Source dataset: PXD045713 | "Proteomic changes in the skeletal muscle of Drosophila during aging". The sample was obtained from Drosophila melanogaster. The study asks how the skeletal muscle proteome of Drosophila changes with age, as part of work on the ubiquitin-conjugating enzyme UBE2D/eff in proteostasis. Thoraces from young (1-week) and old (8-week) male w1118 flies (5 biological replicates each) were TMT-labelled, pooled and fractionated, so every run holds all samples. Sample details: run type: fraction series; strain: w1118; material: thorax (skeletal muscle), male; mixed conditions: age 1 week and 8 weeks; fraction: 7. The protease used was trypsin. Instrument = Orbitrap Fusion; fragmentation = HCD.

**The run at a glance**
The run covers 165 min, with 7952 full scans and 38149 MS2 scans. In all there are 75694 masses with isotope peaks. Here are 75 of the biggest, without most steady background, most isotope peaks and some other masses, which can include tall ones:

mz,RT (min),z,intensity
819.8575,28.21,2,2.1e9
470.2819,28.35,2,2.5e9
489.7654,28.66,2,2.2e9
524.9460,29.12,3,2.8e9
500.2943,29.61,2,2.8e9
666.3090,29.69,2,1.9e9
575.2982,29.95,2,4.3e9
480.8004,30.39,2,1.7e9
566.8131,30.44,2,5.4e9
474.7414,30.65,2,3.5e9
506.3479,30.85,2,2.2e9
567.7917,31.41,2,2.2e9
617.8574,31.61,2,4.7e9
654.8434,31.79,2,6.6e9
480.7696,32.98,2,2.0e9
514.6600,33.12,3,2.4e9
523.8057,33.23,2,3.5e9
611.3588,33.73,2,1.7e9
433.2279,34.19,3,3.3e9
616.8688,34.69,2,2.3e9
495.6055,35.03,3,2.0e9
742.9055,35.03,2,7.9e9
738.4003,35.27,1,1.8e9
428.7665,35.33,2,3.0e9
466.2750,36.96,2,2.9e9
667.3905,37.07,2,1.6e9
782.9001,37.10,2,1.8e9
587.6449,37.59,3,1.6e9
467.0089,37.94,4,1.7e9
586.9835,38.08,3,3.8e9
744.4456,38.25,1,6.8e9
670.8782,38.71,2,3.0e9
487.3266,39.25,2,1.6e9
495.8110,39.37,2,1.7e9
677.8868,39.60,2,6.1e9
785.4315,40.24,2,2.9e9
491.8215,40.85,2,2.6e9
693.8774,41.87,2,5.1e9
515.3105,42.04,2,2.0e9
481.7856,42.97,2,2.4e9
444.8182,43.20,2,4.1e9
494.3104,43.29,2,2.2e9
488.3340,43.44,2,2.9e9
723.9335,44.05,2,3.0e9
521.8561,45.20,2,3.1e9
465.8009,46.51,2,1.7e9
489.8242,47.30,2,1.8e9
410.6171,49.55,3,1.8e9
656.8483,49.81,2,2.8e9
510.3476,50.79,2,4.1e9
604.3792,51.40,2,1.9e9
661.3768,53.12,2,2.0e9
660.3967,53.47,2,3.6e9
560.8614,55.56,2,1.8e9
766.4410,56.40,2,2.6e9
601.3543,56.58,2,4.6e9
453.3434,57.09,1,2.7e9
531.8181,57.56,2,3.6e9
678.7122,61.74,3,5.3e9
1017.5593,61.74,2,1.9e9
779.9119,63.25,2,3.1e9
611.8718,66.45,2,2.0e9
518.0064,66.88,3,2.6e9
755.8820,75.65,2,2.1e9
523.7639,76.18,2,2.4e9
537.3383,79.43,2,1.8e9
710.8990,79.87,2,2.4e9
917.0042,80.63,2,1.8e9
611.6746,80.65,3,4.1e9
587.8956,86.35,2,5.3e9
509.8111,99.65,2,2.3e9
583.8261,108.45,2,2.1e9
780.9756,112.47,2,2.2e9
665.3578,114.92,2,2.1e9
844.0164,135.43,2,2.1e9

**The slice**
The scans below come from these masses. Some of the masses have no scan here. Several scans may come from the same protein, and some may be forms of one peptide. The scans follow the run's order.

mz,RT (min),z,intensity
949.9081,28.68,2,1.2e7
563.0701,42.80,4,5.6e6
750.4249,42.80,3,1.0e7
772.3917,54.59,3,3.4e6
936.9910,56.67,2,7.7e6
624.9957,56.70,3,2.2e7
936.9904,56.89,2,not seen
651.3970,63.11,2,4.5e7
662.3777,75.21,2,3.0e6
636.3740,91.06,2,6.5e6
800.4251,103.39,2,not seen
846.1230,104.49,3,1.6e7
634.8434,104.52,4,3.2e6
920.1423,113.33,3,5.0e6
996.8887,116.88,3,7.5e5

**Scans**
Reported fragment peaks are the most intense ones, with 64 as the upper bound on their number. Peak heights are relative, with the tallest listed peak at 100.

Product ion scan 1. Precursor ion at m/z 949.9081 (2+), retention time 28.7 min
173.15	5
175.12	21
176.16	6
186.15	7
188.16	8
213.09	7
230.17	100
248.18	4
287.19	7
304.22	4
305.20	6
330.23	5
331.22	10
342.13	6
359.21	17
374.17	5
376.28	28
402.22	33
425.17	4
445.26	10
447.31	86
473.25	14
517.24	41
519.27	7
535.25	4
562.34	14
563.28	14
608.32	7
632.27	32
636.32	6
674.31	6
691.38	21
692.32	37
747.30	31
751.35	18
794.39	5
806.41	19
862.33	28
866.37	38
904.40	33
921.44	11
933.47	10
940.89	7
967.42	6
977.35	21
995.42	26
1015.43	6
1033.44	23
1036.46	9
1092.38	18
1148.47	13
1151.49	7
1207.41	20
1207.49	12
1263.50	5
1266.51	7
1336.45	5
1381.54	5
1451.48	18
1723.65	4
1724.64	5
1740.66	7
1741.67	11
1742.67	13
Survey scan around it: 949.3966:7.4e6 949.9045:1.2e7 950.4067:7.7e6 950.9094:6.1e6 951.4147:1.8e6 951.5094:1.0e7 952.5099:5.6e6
Annotated peaks: 175.12 is y1, 230.17 is intact tag, 331.22 is a1, 342.13 is DEP internal, 359.21 is b1, 374.17 is y3-NH3, 445.26 is a2, 473.25 is b2, 563.28 is y5, 608.32 is a3, 636.32 is b3, 674.31 is y6-H2O, 692.32 is y6, 751.35 is b4, 866.37 is b5, 904.40 is y8, 940.89 is precursor-H2O²⁺, 967.42 is a6, 995.42 is b6, 1015.43 is y9-H2O, 1033.44 is y9, 1148.47 is y10, 1207.49 is b8, 1263.50 is y11
ID: (tmt)-ENYDDEPDETASER
Posterior probability: 0.99
Protein: Mitochondrial import receptor subunit TOM22 homolog (mge, Q9VZL1)
Likely co-fragmented peptide: (tmt)-GDDDDDDDDEDAK(tmt), 2+, precursor 949.40. Ions: 376.28 is y1, 402.22 is b2, 447.31 is y2, 517.24 is b3, 562.34 is y3, 632.27 is b4, 691.38 is y4, 747.30 is b5, 806.41 is y5, 862.33 is b6, 921.44 is y6, 977.35 is b7, 1036.46 is y7, 1092.38 is b8, 1151.49 is y8, 1207.41 is b9, 1266.51 is y9, 1336.45 is b10, 1381.54 is y10, 1451.48 is b11

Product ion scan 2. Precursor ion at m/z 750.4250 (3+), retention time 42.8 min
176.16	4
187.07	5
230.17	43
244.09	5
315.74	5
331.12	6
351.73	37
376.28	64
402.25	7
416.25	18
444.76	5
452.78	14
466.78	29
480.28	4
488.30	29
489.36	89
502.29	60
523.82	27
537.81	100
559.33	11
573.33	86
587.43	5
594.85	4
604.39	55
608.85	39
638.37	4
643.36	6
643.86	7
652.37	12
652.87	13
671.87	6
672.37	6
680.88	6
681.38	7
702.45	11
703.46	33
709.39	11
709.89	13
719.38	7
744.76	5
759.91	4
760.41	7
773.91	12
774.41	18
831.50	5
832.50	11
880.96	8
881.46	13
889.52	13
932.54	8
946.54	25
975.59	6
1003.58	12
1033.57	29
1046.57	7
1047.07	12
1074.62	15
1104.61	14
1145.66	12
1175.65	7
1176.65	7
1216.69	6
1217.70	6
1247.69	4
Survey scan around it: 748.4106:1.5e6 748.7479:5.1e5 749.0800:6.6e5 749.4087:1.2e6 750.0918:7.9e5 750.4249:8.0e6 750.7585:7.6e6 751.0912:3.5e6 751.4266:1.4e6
Annotated peaks: 187.07 is GE internal, 230.17 is intact tag, 244.09 is GGE internal, 331.12 is SGGE internal, 351.73 is b2²⁺, 376.28 is y1, 416.25 is b3²⁺, 466.78 is b4²⁺, 489.36 is y2, 502.29 is b5²⁺, 537.81 is b6²⁺, 573.33 is b7²⁺, 587.43 is b1, 604.39 is y3, 608.85 is b8²⁺, 643.36 is b9-H2O²⁺, 643.86 is b9-H2O²⁺ isotope, 652.37 is b9²⁺, 652.87 is b9²⁺ isotope, 671.87 is b10-H2O²⁺, 672.37 is b10-H2O²⁺ isotope, 680.88 is b10²⁺, 681.38 is b10²⁺ isotope, 702.45 is b2, 703.46 is y4, 709.39 is b11²⁺, 709.89 is y13²⁺, 744.76 is precursor-NH3³⁺, 773.91 is b12²⁺, 774.41 is y14²⁺, 831.50 is b3, 832.50 is y5, 880.96 is b14²⁺, 881.46 is b14²⁺ isotope, 889.52 is y6, 932.54 is b4, 946.54 is y7, 975.59 is a5, 1003.58 is b5, 1033.57 is y8, 1074.62 is b6, 1104.61 is y9, 1145.66 is b7, 1175.65 is y10, 1176.65 is y10 isotope, 1216.69 is b8, 1217.70 is b8 isotope
ID: (tmt)-K(tmt)DETAAAASGGEVDIK(tmt)
Posterior probability: 0.99
Protein: Moira, isoform B (mor, A0A0B4JDA0)

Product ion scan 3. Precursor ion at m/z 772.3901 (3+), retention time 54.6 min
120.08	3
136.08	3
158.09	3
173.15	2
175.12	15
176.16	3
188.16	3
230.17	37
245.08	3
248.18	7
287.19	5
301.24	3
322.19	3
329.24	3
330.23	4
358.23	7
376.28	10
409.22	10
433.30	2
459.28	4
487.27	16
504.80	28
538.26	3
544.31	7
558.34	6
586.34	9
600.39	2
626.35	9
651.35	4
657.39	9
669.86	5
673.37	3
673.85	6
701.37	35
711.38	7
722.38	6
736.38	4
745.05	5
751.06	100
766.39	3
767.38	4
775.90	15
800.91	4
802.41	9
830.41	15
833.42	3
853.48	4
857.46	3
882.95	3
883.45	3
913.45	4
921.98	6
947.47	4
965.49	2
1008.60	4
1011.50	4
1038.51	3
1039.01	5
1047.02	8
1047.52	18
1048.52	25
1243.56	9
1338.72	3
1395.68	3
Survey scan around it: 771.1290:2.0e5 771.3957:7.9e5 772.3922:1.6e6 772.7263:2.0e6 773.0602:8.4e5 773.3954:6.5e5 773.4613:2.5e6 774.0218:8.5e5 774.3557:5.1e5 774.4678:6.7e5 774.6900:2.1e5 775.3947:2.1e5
Annotated peaks: 120.08 is imm(F), 158.09 is y1-NH3, 175.12 is y1, 230.17 is intact tag, 287.19 is b1, 322.19 is y2, 330.23 is a2, 358.23 is b2, 409.22 is y3, 459.28 is a3, 487.27 is b3, 504.80 is y6²⁺, 538.26 is y4, 558.34 is a4, 586.34 is b4, 600.39 is K(tmt)LE internal, 626.35 is y9²⁺, 651.35 is y5, 669.86 is y10²⁺, 673.37 is a5, 701.37 is b5, 751.06 is precursor-CH4SO³⁺, 766.39 is precursor-H2O³⁺, 802.41 is a6, 830.41 is b6, 913.45 is b7-CH4SO, 1008.60 is y6, 1243.56 is b11-CH4SO, 1338.72 is y10
ID: (tmt)-GAEVDEM(ox)SGADK(tmt)LESFR
Posterior probability: 0.99
Protein: Xaa-Pro aminopeptidase ApepP (ApepP, Q9VJG0)

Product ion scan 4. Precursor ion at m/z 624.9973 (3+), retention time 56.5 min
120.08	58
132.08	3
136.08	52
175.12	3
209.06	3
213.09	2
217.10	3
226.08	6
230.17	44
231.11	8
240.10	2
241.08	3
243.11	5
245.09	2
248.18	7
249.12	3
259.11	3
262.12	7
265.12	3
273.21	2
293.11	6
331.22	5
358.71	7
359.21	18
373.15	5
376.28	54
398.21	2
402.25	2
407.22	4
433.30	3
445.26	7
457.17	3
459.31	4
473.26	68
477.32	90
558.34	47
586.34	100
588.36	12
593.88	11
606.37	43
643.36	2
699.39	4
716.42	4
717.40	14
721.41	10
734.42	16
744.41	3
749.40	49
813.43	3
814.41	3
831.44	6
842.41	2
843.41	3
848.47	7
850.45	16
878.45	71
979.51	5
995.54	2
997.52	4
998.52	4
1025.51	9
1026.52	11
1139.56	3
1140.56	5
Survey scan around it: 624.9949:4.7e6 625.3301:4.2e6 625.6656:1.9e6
Annotated peaks: 120.08 is imm(F), 136.08 is imm(Y), 230.17 is intact tag, 243.11 is NQ internal, 262.12 is FN internal, 265.12 is YE-CO internal, 293.11 is YE internal, 331.22 is a1, 358.71 is y4-H2O²⁺, 359.21 is b1, 376.28 is y1, 445.26 is a2, 459.31 is y2-H2O, 473.26 is b2, 477.32 is y2, 558.34 is a3, 586.34 is b3, 588.36 is y3-H2O, 606.37 is y3, 716.42 is y4-H2O, 717.40 is y4-NH3, 721.41 is a4, 734.42 is y4, 749.40 is b4, 831.44 is y5-NH3, 848.47 is y5, 850.45 is a5, 878.45 is b5, 995.54 is y6, 997.52 is a6, 998.52 is a6 isotope, 1025.51 is b6, 1026.52 is b6 isotope, 1139.56 is b7
ID: (tmt)-ENIYEFNQETK(tmt)
Posterior probability: 0.99
Protein: Larval serum protein 1 beta chain (Lsp1beta, P11996)

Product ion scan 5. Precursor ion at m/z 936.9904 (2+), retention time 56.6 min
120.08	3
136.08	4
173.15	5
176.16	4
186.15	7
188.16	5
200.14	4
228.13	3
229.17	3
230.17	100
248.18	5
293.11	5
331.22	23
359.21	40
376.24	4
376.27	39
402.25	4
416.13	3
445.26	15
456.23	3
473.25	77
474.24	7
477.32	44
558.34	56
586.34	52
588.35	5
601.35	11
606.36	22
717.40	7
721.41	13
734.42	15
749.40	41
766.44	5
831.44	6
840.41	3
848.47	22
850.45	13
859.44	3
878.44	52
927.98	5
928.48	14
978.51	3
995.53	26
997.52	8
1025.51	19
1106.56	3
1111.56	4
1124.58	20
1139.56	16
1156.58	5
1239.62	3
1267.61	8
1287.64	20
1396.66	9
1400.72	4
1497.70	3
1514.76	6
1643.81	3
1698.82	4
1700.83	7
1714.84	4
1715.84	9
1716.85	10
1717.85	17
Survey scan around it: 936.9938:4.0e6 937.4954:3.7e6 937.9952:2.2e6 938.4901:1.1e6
Same neutral mass as scan 4, in a different charge state and at about the same time. Shared peaks include scan 4's b6, b7, y1, y2, y3, y4, y5 and y6.
Annotated peaks: 120.08 is imm(F), 136.08 is imm(Y), 200.14 is NI-CO internal, 228.13 is NI internal, 230.17 is intact tag, 293.11 is YE internal, 331.22 is a1, 359.21 is b1, 376.27 is y1, 445.26 is a2, 456.23 is b2-NH3, 473.25 is b2, 477.32 is y2, 558.34 is a3, 586.34 is b3, 588.35 is y3-H2O, 606.36 is y3, 717.40 is y4-NH3, 721.41 is a4, 734.42 is y4, 749.40 is b4, 831.44 is y5-NH3, 848.47 is y5, 850.45 is a5, 878.44 is b5, 927.98 is precursor-H2O²⁺, 928.48 is precursor-NH3²⁺, 978.51 is y6-NH3, 995.53 is y6, 997.52 is a6, 1025.51 is b6, 1106.56 is y7-H2O, 1111.56 is a7, 1124.58 is y7, 1139.56 is b7, 1239.62 is a8, 1267.61 is b8, 1287.64 is y8, 1396.66 is b9, 1400.72 is y9, 1497.70 is b10, 1514.76 is y10
ID: (tmt)-ENIYEFNQETK(tmt)
Posterior probability: 0.99
Protein: Larval serum protein 1 beta chain (Lsp1beta, P11996)

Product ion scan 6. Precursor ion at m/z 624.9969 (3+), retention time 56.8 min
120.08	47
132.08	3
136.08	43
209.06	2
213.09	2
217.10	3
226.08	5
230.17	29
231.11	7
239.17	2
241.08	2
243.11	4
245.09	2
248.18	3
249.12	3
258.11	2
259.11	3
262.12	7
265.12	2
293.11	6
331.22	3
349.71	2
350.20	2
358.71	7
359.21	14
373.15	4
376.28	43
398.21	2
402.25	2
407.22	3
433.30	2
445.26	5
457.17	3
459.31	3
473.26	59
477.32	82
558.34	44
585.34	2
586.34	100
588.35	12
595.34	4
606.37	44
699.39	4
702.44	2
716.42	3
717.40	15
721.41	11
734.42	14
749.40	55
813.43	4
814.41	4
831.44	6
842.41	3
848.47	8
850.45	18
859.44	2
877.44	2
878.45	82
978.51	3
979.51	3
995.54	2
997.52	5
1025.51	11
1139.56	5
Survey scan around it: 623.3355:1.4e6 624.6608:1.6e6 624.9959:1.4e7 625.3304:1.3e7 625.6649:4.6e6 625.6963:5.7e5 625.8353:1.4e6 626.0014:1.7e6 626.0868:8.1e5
The same precursor as scan 4 and at about the same time. Recurring here: scan 4's b6, b7, y1, y2, y3, y4, y5 and y6.
Annotated peaks: 120.08 is imm(F), 136.08 is imm(Y), 230.17 is intact tag, 239.17 is y2²⁺, 243.11 is NQ internal, 258.11 is QE internal, 262.12 is FN internal, 265.12 is YE-CO internal, 293.11 is YE internal, 331.22 is a1, 358.71 is y4-H2O²⁺, 359.21 is b1, 376.28 is y1, 445.26 is a2, 459.31 is y2-H2O, 473.26 is b2, 477.32 is y2, 558.34 is a3, 586.34 is b3, 588.35 is y3-H2O, 606.37 is y3, 716.42 is y4-H2O, 717.40 is y4-NH3, 721.41 is a4, 734.42 is y4, 749.40 is b4, 831.44 is y5-NH3, 848.47 is y5, 850.45 is a5, 878.45 is b5, 978.51 is y6-NH3, 979.51 is y6-NH3 isotope, 995.54 is y6, 997.52 is a6, 1025.51 is b6, 1139.56 is b7
ID: (tmt)-ENIYEFNQETK(tmt)
Posterior probability: 0.99
Protein: Larval serum protein 1 beta chain (Lsp1beta, P11996)

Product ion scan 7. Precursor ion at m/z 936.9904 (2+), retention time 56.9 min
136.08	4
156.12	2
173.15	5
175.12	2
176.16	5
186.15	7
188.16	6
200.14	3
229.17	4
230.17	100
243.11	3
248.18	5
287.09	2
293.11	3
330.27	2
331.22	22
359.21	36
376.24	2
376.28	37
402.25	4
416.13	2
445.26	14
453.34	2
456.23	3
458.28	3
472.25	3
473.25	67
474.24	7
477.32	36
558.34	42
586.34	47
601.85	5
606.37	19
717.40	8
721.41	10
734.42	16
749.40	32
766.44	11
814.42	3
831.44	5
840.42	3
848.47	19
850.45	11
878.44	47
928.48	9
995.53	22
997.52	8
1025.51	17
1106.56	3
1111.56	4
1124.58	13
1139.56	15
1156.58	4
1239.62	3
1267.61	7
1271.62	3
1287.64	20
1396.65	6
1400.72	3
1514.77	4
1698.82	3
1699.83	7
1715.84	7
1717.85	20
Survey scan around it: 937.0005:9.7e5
The same precursor as scan 5 and at about the same time. Shared peaks include that scan's y3, y4, y5, y6, y7, y8, y9 and y10.
Annotated peaks: 136.08 is imm(Y), 230.17 is intact tag, 243.11 is NQ internal, 293.11 is YE internal, 331.22 is a1, 359.21 is b1, 376.28 is y1, 445.26 is a2, 456.23 is b2-NH3, 473.25 is b2, 477.32 is y2, 558.34 is a3, 586.34 is b3, 606.37 is y3, 717.40 is y4-NH3, 721.41 is a4, 734.42 is y4, 749.40 is b4, 831.44 is y5-NH3, 848.47 is y5, 850.45 is a5, 878.44 is b5, 928.48 is precursor-NH3²⁺, 995.53 is y6, 997.52 is a6, 1025.51 is b6, 1106.56 is y7-H2O, 1111.56 is a7, 1124.58 is y7, 1139.56 is b7, 1239.62 is a8, 1267.61 is b8, 1287.64 is y8, 1396.65 is b9, 1400.72 is y9, 1514.77 is y10
ID: (tmt)-ENIYEFNQETK(tmt)
Posterior probability: 0.99
Protein: Larval serum protein 1 beta chain (Lsp1beta, P11996)

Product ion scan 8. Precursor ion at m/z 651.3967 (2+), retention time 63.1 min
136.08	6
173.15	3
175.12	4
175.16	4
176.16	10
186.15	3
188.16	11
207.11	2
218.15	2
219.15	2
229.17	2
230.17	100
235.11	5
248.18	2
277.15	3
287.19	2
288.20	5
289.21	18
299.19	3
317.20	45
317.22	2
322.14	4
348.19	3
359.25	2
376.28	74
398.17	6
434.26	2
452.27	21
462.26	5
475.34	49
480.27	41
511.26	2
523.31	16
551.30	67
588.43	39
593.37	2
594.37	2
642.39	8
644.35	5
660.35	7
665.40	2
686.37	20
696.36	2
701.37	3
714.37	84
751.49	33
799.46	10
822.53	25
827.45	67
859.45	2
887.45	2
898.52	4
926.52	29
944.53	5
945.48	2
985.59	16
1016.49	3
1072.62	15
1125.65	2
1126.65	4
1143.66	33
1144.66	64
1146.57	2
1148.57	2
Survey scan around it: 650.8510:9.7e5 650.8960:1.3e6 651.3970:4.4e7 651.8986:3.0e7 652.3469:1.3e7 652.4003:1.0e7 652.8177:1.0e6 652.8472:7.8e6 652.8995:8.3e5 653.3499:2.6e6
Annotated peaks: 136.08 is imm(Y), 207.11 is YA-CO internal, 230.17 is intact tag, 235.11 is YA internal, 277.15 is YL internal, 289.21 is a1, 317.20 is b1, 348.19 is AYL internal, 359.25 is y1-NH3, 376.28 is y1, 398.17 is YAY internal, 452.27 is a2, 462.26 is b2-H2O, 475.34 is y2, 480.27 is b2, 511.26 is YAYL internal, 523.31 is a3, 551.30 is b3, 588.43 is y3, 642.39 is precursor-H2O²⁺, 686.37 is a4, 696.36 is b4-H2O, 714.37 is b4, 751.49 is y4, 799.46 is a5, 822.53 is y5, 827.45 is b5, 898.52 is a6, 926.52 is b6, 985.59 is y6
ID: (tmt)-SYAYLVK(tmt)
Posterior probability: 0.99
Protein: Rhythmically expressed gene 2 protein (Reg-2, Q94915)
Likely co-fragmented peptide: (tmt)-EGIDGWEIR, 2+, precursor 652.35. Ions: 175.12 is y1, 288.20 is y2, 644.35 is b4, 660.35 is y5, 701.37 is b5, 887.45 is b6, 945.48 is y8, 1016.49 is b7

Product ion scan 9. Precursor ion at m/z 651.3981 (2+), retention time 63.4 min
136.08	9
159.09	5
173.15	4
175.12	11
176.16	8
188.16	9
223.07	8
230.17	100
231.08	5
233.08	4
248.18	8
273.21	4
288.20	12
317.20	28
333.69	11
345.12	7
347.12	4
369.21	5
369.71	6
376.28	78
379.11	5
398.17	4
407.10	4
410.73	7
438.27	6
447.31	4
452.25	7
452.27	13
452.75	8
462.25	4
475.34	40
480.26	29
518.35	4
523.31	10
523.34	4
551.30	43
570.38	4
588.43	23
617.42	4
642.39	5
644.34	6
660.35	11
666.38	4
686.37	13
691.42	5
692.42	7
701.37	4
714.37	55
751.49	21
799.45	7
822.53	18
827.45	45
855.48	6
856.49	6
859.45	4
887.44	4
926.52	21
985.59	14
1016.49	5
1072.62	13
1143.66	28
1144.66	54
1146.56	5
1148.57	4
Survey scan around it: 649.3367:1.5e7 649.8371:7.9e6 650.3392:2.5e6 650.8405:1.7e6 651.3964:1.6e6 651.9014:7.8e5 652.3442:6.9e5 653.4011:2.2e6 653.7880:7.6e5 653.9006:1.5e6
Same precursor as scan 8 and at about the same time. Recurring here: scan 8's b5, b6, y1, y2, y3, y4, y5 and y6.
Annotated peaks: 136.08 is imm(Y), 230.17 is intact tag, 317.20 is b1, 376.28 is y1, 398.17 is YAY internal, 452.27 is a2, 462.25 is b2-H2O, 475.34 is y2, 480.26 is b2, 523.31 is a3, 551.30 is b3, 588.43 is y3, 642.39 is precursor-H2O²⁺, 686.37 is a4, 714.37 is b4, 751.49 is y4, 799.45 is a5, 822.53 is y5, 827.45 is b5, 926.52 is b6, 985.59 is y6
ID: (tmt)-SYAYLVK(tmt)
Posterior probability: 0.99
Protein: Rhythmically expressed gene 2 protein (Reg-2, Q94915)
Likely co-fragmented peptide: (tmt)-EGIDGWEIR, 2+, precursor 652.35. Ions: 175.12 is y1, 288.20 is y2, 644.34 is b4, 660.35 is y5, 701.37 is b5, 887.44 is b6, 1016.49 is b7

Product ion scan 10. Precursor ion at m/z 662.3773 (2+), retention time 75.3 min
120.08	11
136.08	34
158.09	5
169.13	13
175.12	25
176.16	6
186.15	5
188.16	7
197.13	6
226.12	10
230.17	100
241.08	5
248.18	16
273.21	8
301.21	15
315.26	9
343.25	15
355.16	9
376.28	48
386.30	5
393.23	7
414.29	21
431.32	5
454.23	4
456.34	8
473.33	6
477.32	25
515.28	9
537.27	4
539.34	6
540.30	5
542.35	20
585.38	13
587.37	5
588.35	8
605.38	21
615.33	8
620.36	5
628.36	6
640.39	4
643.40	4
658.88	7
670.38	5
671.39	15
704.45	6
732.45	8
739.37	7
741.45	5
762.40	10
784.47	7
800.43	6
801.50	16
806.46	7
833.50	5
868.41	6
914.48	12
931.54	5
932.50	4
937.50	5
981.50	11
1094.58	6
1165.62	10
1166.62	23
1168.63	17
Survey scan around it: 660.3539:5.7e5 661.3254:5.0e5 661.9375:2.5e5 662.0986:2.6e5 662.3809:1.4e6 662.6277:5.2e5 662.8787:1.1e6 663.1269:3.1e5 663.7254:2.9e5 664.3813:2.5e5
Annotated peaks: 120.08 is imm(F), 158.09 is y1-NH3, 175.12 is y1, 230.17 is intact tag, 315.26 is a1, 343.25 is b1, 456.34 is b2, 585.38 is b3, 704.45 is a4, 732.45 is b4, 739.37 is y7, 833.50 is b5, 868.41 is y8, 981.50 is y9
ID: (tmt)-LLEFTTGSAR
Posterior probability: 0.99
Protein: HECT-type E3 ubiquitin transferase (Ube3a, Q9VTH1)

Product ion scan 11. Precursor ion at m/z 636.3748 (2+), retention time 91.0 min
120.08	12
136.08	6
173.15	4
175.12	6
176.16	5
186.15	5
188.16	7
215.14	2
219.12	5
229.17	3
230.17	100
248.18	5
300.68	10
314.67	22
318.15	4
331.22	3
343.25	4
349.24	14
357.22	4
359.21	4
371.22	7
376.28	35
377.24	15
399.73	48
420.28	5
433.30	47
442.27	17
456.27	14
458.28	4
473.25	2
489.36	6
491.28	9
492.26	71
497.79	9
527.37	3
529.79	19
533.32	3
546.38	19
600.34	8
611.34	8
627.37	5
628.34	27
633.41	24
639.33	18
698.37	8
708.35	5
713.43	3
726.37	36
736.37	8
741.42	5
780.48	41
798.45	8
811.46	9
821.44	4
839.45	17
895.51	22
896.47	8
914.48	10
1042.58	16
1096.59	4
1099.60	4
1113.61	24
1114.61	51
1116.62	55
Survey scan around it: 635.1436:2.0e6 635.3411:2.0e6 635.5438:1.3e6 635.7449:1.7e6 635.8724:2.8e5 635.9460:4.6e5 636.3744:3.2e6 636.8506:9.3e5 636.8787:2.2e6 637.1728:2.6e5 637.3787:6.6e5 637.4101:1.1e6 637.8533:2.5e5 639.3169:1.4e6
Annotated peaks: 120.08 is imm(F), 230.17 is intact tag, 349.24 is a1, 376.28 is y1, 377.24 is b1, 433.30 is y2, 492.26 is b2, 546.38 is y3, 611.34 is a3, 627.37 is precursor-H2O²⁺, 633.41 is y4, 639.33 is b3, 698.37 is a4, 708.35 is b4-H2O, 726.37 is b4, 780.48 is y5, 811.46 is a5, 821.44 is b5-H2O, 839.45 is b5, 895.51 is y6, 896.47 is b6
ID: (tmt)-FDFSIGK(tmt)
Posterior probability: 0.99
Protein: Moira, isoform B (mor, A0A0B4JDA0)

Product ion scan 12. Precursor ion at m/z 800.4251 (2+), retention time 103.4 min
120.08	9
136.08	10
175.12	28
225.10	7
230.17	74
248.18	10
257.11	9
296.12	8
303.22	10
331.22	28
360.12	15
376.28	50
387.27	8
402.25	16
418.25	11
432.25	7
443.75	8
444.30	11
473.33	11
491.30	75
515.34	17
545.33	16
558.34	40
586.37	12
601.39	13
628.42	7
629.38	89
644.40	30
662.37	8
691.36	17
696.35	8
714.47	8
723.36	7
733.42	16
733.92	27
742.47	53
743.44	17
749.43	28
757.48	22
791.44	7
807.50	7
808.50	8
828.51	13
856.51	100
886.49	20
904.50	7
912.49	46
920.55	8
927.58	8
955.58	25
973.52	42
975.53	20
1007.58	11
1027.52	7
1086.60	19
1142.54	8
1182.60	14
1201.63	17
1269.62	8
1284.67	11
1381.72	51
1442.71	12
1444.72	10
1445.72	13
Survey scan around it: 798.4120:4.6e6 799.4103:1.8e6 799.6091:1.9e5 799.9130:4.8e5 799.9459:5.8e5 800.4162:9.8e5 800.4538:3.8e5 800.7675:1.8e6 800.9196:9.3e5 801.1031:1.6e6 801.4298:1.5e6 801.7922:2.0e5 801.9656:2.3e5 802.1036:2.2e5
Annotated peaks: 120.08 is imm(F), 175.12 is y1, 230.17 is intact tag, 303.22 is a1, 331.22 is b1, 418.25 is b2, 662.37 is b4, 696.35 is y6, 886.49 is b6-H2O, 904.50 is b6, 1182.60 is y10, 1269.62 is y11
ID: (tmt)-TSPFLETFAMAR
Posterior probability: 0.75
Protein: Uncharacterized protein, isoform A (Dmel\CG10226, Q9VRW2), if the peptide is right
Likely co-fragmented peptide: (tmt)-TLNALNVPM(ox)DISHYNALLR, 3+, precursor 800.77. Ions: 444.30 is b2, 558.34 is b3, 586.37 is y5, 629.38 is b4, 742.47 is b5, 749.43 is y6, 856.51 is b6, 955.58 is b7, 973.52 is y8, 1086.60 is y9, 1201.63 is y10, 1445.72 is y12

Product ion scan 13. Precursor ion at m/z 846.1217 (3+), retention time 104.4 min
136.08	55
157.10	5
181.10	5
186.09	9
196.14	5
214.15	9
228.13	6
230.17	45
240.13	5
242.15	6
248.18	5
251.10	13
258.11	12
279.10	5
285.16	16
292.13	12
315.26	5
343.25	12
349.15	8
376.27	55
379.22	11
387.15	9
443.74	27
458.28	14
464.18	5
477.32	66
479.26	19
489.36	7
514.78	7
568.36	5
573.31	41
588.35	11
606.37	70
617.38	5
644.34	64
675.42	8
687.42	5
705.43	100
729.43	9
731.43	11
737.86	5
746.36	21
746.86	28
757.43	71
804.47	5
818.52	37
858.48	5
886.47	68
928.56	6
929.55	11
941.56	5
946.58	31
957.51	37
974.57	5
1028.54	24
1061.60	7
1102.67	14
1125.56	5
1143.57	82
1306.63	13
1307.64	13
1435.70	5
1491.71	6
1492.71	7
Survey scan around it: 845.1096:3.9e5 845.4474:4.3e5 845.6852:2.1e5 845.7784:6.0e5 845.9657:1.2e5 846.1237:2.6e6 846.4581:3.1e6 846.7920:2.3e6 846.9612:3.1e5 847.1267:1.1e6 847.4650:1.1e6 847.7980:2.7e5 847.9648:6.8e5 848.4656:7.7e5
Annotated peaks: 136.08 is imm(Y), 157.10 is GV internal, 186.09 is QG internal, 214.15 is QI-CO internal, 228.13 is VQ internal, 230.17 is intact tag, 242.15 is QI internal, 251.10 is DY-CO internal, 258.11 is AAD internal, 279.10 is DY internal, 285.16 is QGV internal, 292.13 is YQ internal, 315.26 is a1, 343.25 is b1, 349.15 is YQG internal, 376.27 is y1, 387.15 is EAAD internal, 458.28 is b2, 464.18 is DYQG internal, 477.32 is y2, 573.31 is b3, 588.35 is y3-H2O, 606.37 is y3, 644.34 is b4, 687.42 is y4-H2O, 705.43 is y4, 729.43 is a5, 757.43 is b5, 818.52 is y5, 858.48 is a6, 886.47 is b6, 928.56 is y6-H2O, 929.55 is y6-NH3, 946.58 is y6, 957.51 is b7, 1028.54 is b8, 1102.67 is y8, 1125.56 is b9-H2O, 1143.57 is b9, 1306.63 is b10, 1307.64 is b10 isotope, 1491.71 is b12, 1492.71 is b12 isotope
ID: (tmt)-LDDAIEAADYQGVQIVETK(tmt)
Posterior probability: 0.99
Protein: Dynamin-like GTPase OPA1, mitochondrial (Opa1, A1Z9N0)

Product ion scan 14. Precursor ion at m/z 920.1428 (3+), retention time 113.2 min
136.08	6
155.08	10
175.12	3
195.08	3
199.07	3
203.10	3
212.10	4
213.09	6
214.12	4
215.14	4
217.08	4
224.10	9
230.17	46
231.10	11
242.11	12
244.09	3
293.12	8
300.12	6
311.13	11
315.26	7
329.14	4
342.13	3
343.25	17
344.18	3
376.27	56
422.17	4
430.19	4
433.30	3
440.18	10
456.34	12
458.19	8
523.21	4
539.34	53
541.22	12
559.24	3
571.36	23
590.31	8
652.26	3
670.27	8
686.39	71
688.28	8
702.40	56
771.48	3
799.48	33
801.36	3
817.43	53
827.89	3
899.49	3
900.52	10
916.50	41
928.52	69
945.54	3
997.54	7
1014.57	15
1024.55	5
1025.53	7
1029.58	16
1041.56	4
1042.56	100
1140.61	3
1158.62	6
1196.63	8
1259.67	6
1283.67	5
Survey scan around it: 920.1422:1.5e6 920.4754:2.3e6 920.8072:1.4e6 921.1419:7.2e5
Annotated peaks: 136.08 is imm(Y), 155.08 is PG internal, 199.07 is SE-H2O internal, 203.10 is ET-CO internal, 212.10 is NP internal, 213.09 is ET-H2O internal, 217.08 is SE internal, 224.10 is PGS-H2O internal, 230.17 is intact tag, 231.10 is ET internal, 242.11 is PGS internal, 244.09 is EN internal, 315.26 is a1, 329.14 is PGSS internal, 343.25 is b1, 344.18 is TEI internal, 376.27 is y1, 456.34 is b2, 458.19 is PGSSE internal, 539.34 is y2, 541.22 is VDYY internal, 559.24 is PGSSET internal, 571.36 is b3, 686.39 is b4, 702.40 is y3, 771.48 is a5, 799.48 is b5, 817.43 is y4, 900.52 is a6, 916.50 is y5, 928.52 is b6, 1014.57 is a7, 1024.55 is b7-H2O, 1025.53 is b7-NH3, 1029.58 is y6, 1042.56 is b7, 1140.61 is y7-H2O, 1158.62 is y7, 1196.63 is b9, 1259.67 is y8, 1283.67 is b10
ID: (tmt)-LLDDLENPGSSETEIVDYYK(tmt)
Posterior probability: 0.99
Protein: HMG-coA reductase degradation 3, isoform A (Hrd3, Q9V415)

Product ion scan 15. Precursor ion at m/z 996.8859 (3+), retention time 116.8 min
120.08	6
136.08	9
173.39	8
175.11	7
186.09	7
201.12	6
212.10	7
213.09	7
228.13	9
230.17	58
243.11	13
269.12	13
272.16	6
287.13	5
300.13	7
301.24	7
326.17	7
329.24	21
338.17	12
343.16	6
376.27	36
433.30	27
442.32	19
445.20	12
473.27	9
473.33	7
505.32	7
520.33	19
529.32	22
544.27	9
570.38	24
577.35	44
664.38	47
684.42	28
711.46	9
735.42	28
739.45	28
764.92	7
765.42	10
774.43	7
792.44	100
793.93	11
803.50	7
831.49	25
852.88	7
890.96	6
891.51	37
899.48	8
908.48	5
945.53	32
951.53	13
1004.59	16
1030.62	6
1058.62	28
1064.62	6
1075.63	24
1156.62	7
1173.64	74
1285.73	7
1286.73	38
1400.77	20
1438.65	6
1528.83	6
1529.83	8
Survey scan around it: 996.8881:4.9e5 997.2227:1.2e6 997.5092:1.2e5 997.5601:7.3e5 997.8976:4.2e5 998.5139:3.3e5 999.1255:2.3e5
Annotated peaks: 120.08 is imm(F), 186.09 is QG internal, 201.12 is TV internal, 228.13 is NL internal, 230.17 is intact tag, 243.11 is QN internal, 269.12 is GQT-H2O internal, 272.16 is TVA internal, 287.13 is GQT internal, 300.13 is NQG internal, 301.24 is a1, 329.24 is b1, 343.16 is NLD internal, 376.27 is y1, 433.30 is y2, 442.32 is b2, 520.33 is y3, 529.32 is y10-H2O²⁺, 570.38 is b3, 577.35 is y4, 664.38 is y5, 684.42 is b4, 735.42 is y6, 774.43 is y7-H2O, 792.44 is y7, 803.50 is a5, 831.49 is b5, 891.51 is y8, 945.53 is b6, 1004.59 is y9, 1030.62 is a7, 1058.62 is b7, 1075.63 is y10, 1156.62 is b8-NH3, 1173.64 is b8, 1286.73 is b9, 1400.77 is b10, 1528.83 is b11, 1529.83 is b11 isotope
ID: (tmt)-VLQNFNLDINQGQTVALVGASGSGK(tmt)
Posterior probability: 0.99
Protein: Uncharacterized protein, isoform A (Dmel\CG10226, Q9VRW2)

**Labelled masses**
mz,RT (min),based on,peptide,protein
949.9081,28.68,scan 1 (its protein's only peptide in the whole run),(tmt)-ENYDDEPDETASER,mge (rests on one peptide)
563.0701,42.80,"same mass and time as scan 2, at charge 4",(tmt)-K(tmt)DETAAAASGGEVDIK(tmt),mor
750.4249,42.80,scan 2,(tmt)-K(tmt)DETAAAASGGEVDIK(tmt),mor
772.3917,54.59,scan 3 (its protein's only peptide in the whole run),(tmt)-GAEVDEM(ox)SGADK(tmt)LESFR,ApepP (rests on one peptide)
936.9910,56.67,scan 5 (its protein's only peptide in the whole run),(tmt)-ENIYEFNQETK(tmt),Lsp1beta (rests on one peptide)
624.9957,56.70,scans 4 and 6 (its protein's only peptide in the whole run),(tmt)-ENIYEFNQETK(tmt),Lsp1beta (rests on one peptide)
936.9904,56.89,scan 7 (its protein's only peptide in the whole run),(tmt)-ENIYEFNQETK(tmt),Lsp1beta (rests on one peptide)
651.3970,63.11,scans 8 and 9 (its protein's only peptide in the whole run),(tmt)-SYAYLVK(tmt),Reg-2 (rests on one peptide)
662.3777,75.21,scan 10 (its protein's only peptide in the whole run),(tmt)-LLEFTTGSAR,Ube3a (rests on one peptide)
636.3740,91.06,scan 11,(tmt)-FDFSIGK(tmt),mor
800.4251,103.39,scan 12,(tmt)-TSPFLETFAMAR (uncertain),"Uncharacterized protein, isoform A (Q9VRW2), if the peptide is right"
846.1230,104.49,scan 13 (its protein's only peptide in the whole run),(tmt)-LDDAIEAADYQGVQIVETK(tmt),Opa1 (rests on one peptide)
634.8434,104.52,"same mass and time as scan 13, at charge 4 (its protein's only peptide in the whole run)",(tmt)-LDDAIEAADYQGVQIVETK(tmt),Opa1 (rests on one peptide)
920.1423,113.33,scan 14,(tmt)-LLDDLENPGSSETEIVDYYK(tmt),Hrd3
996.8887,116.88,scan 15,(tmt)-VLQNFNLDINQGQTVALVGASGSGK(tmt),"Uncharacterized protein, isoform A (Q9VRW2)"

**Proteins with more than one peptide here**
- Scans 2 and 11: 2 peptides of Moira, isoform B (mor, A0A0B4JDA0). These scans cover residues 113-119 and 827-842 of its 1145 residues.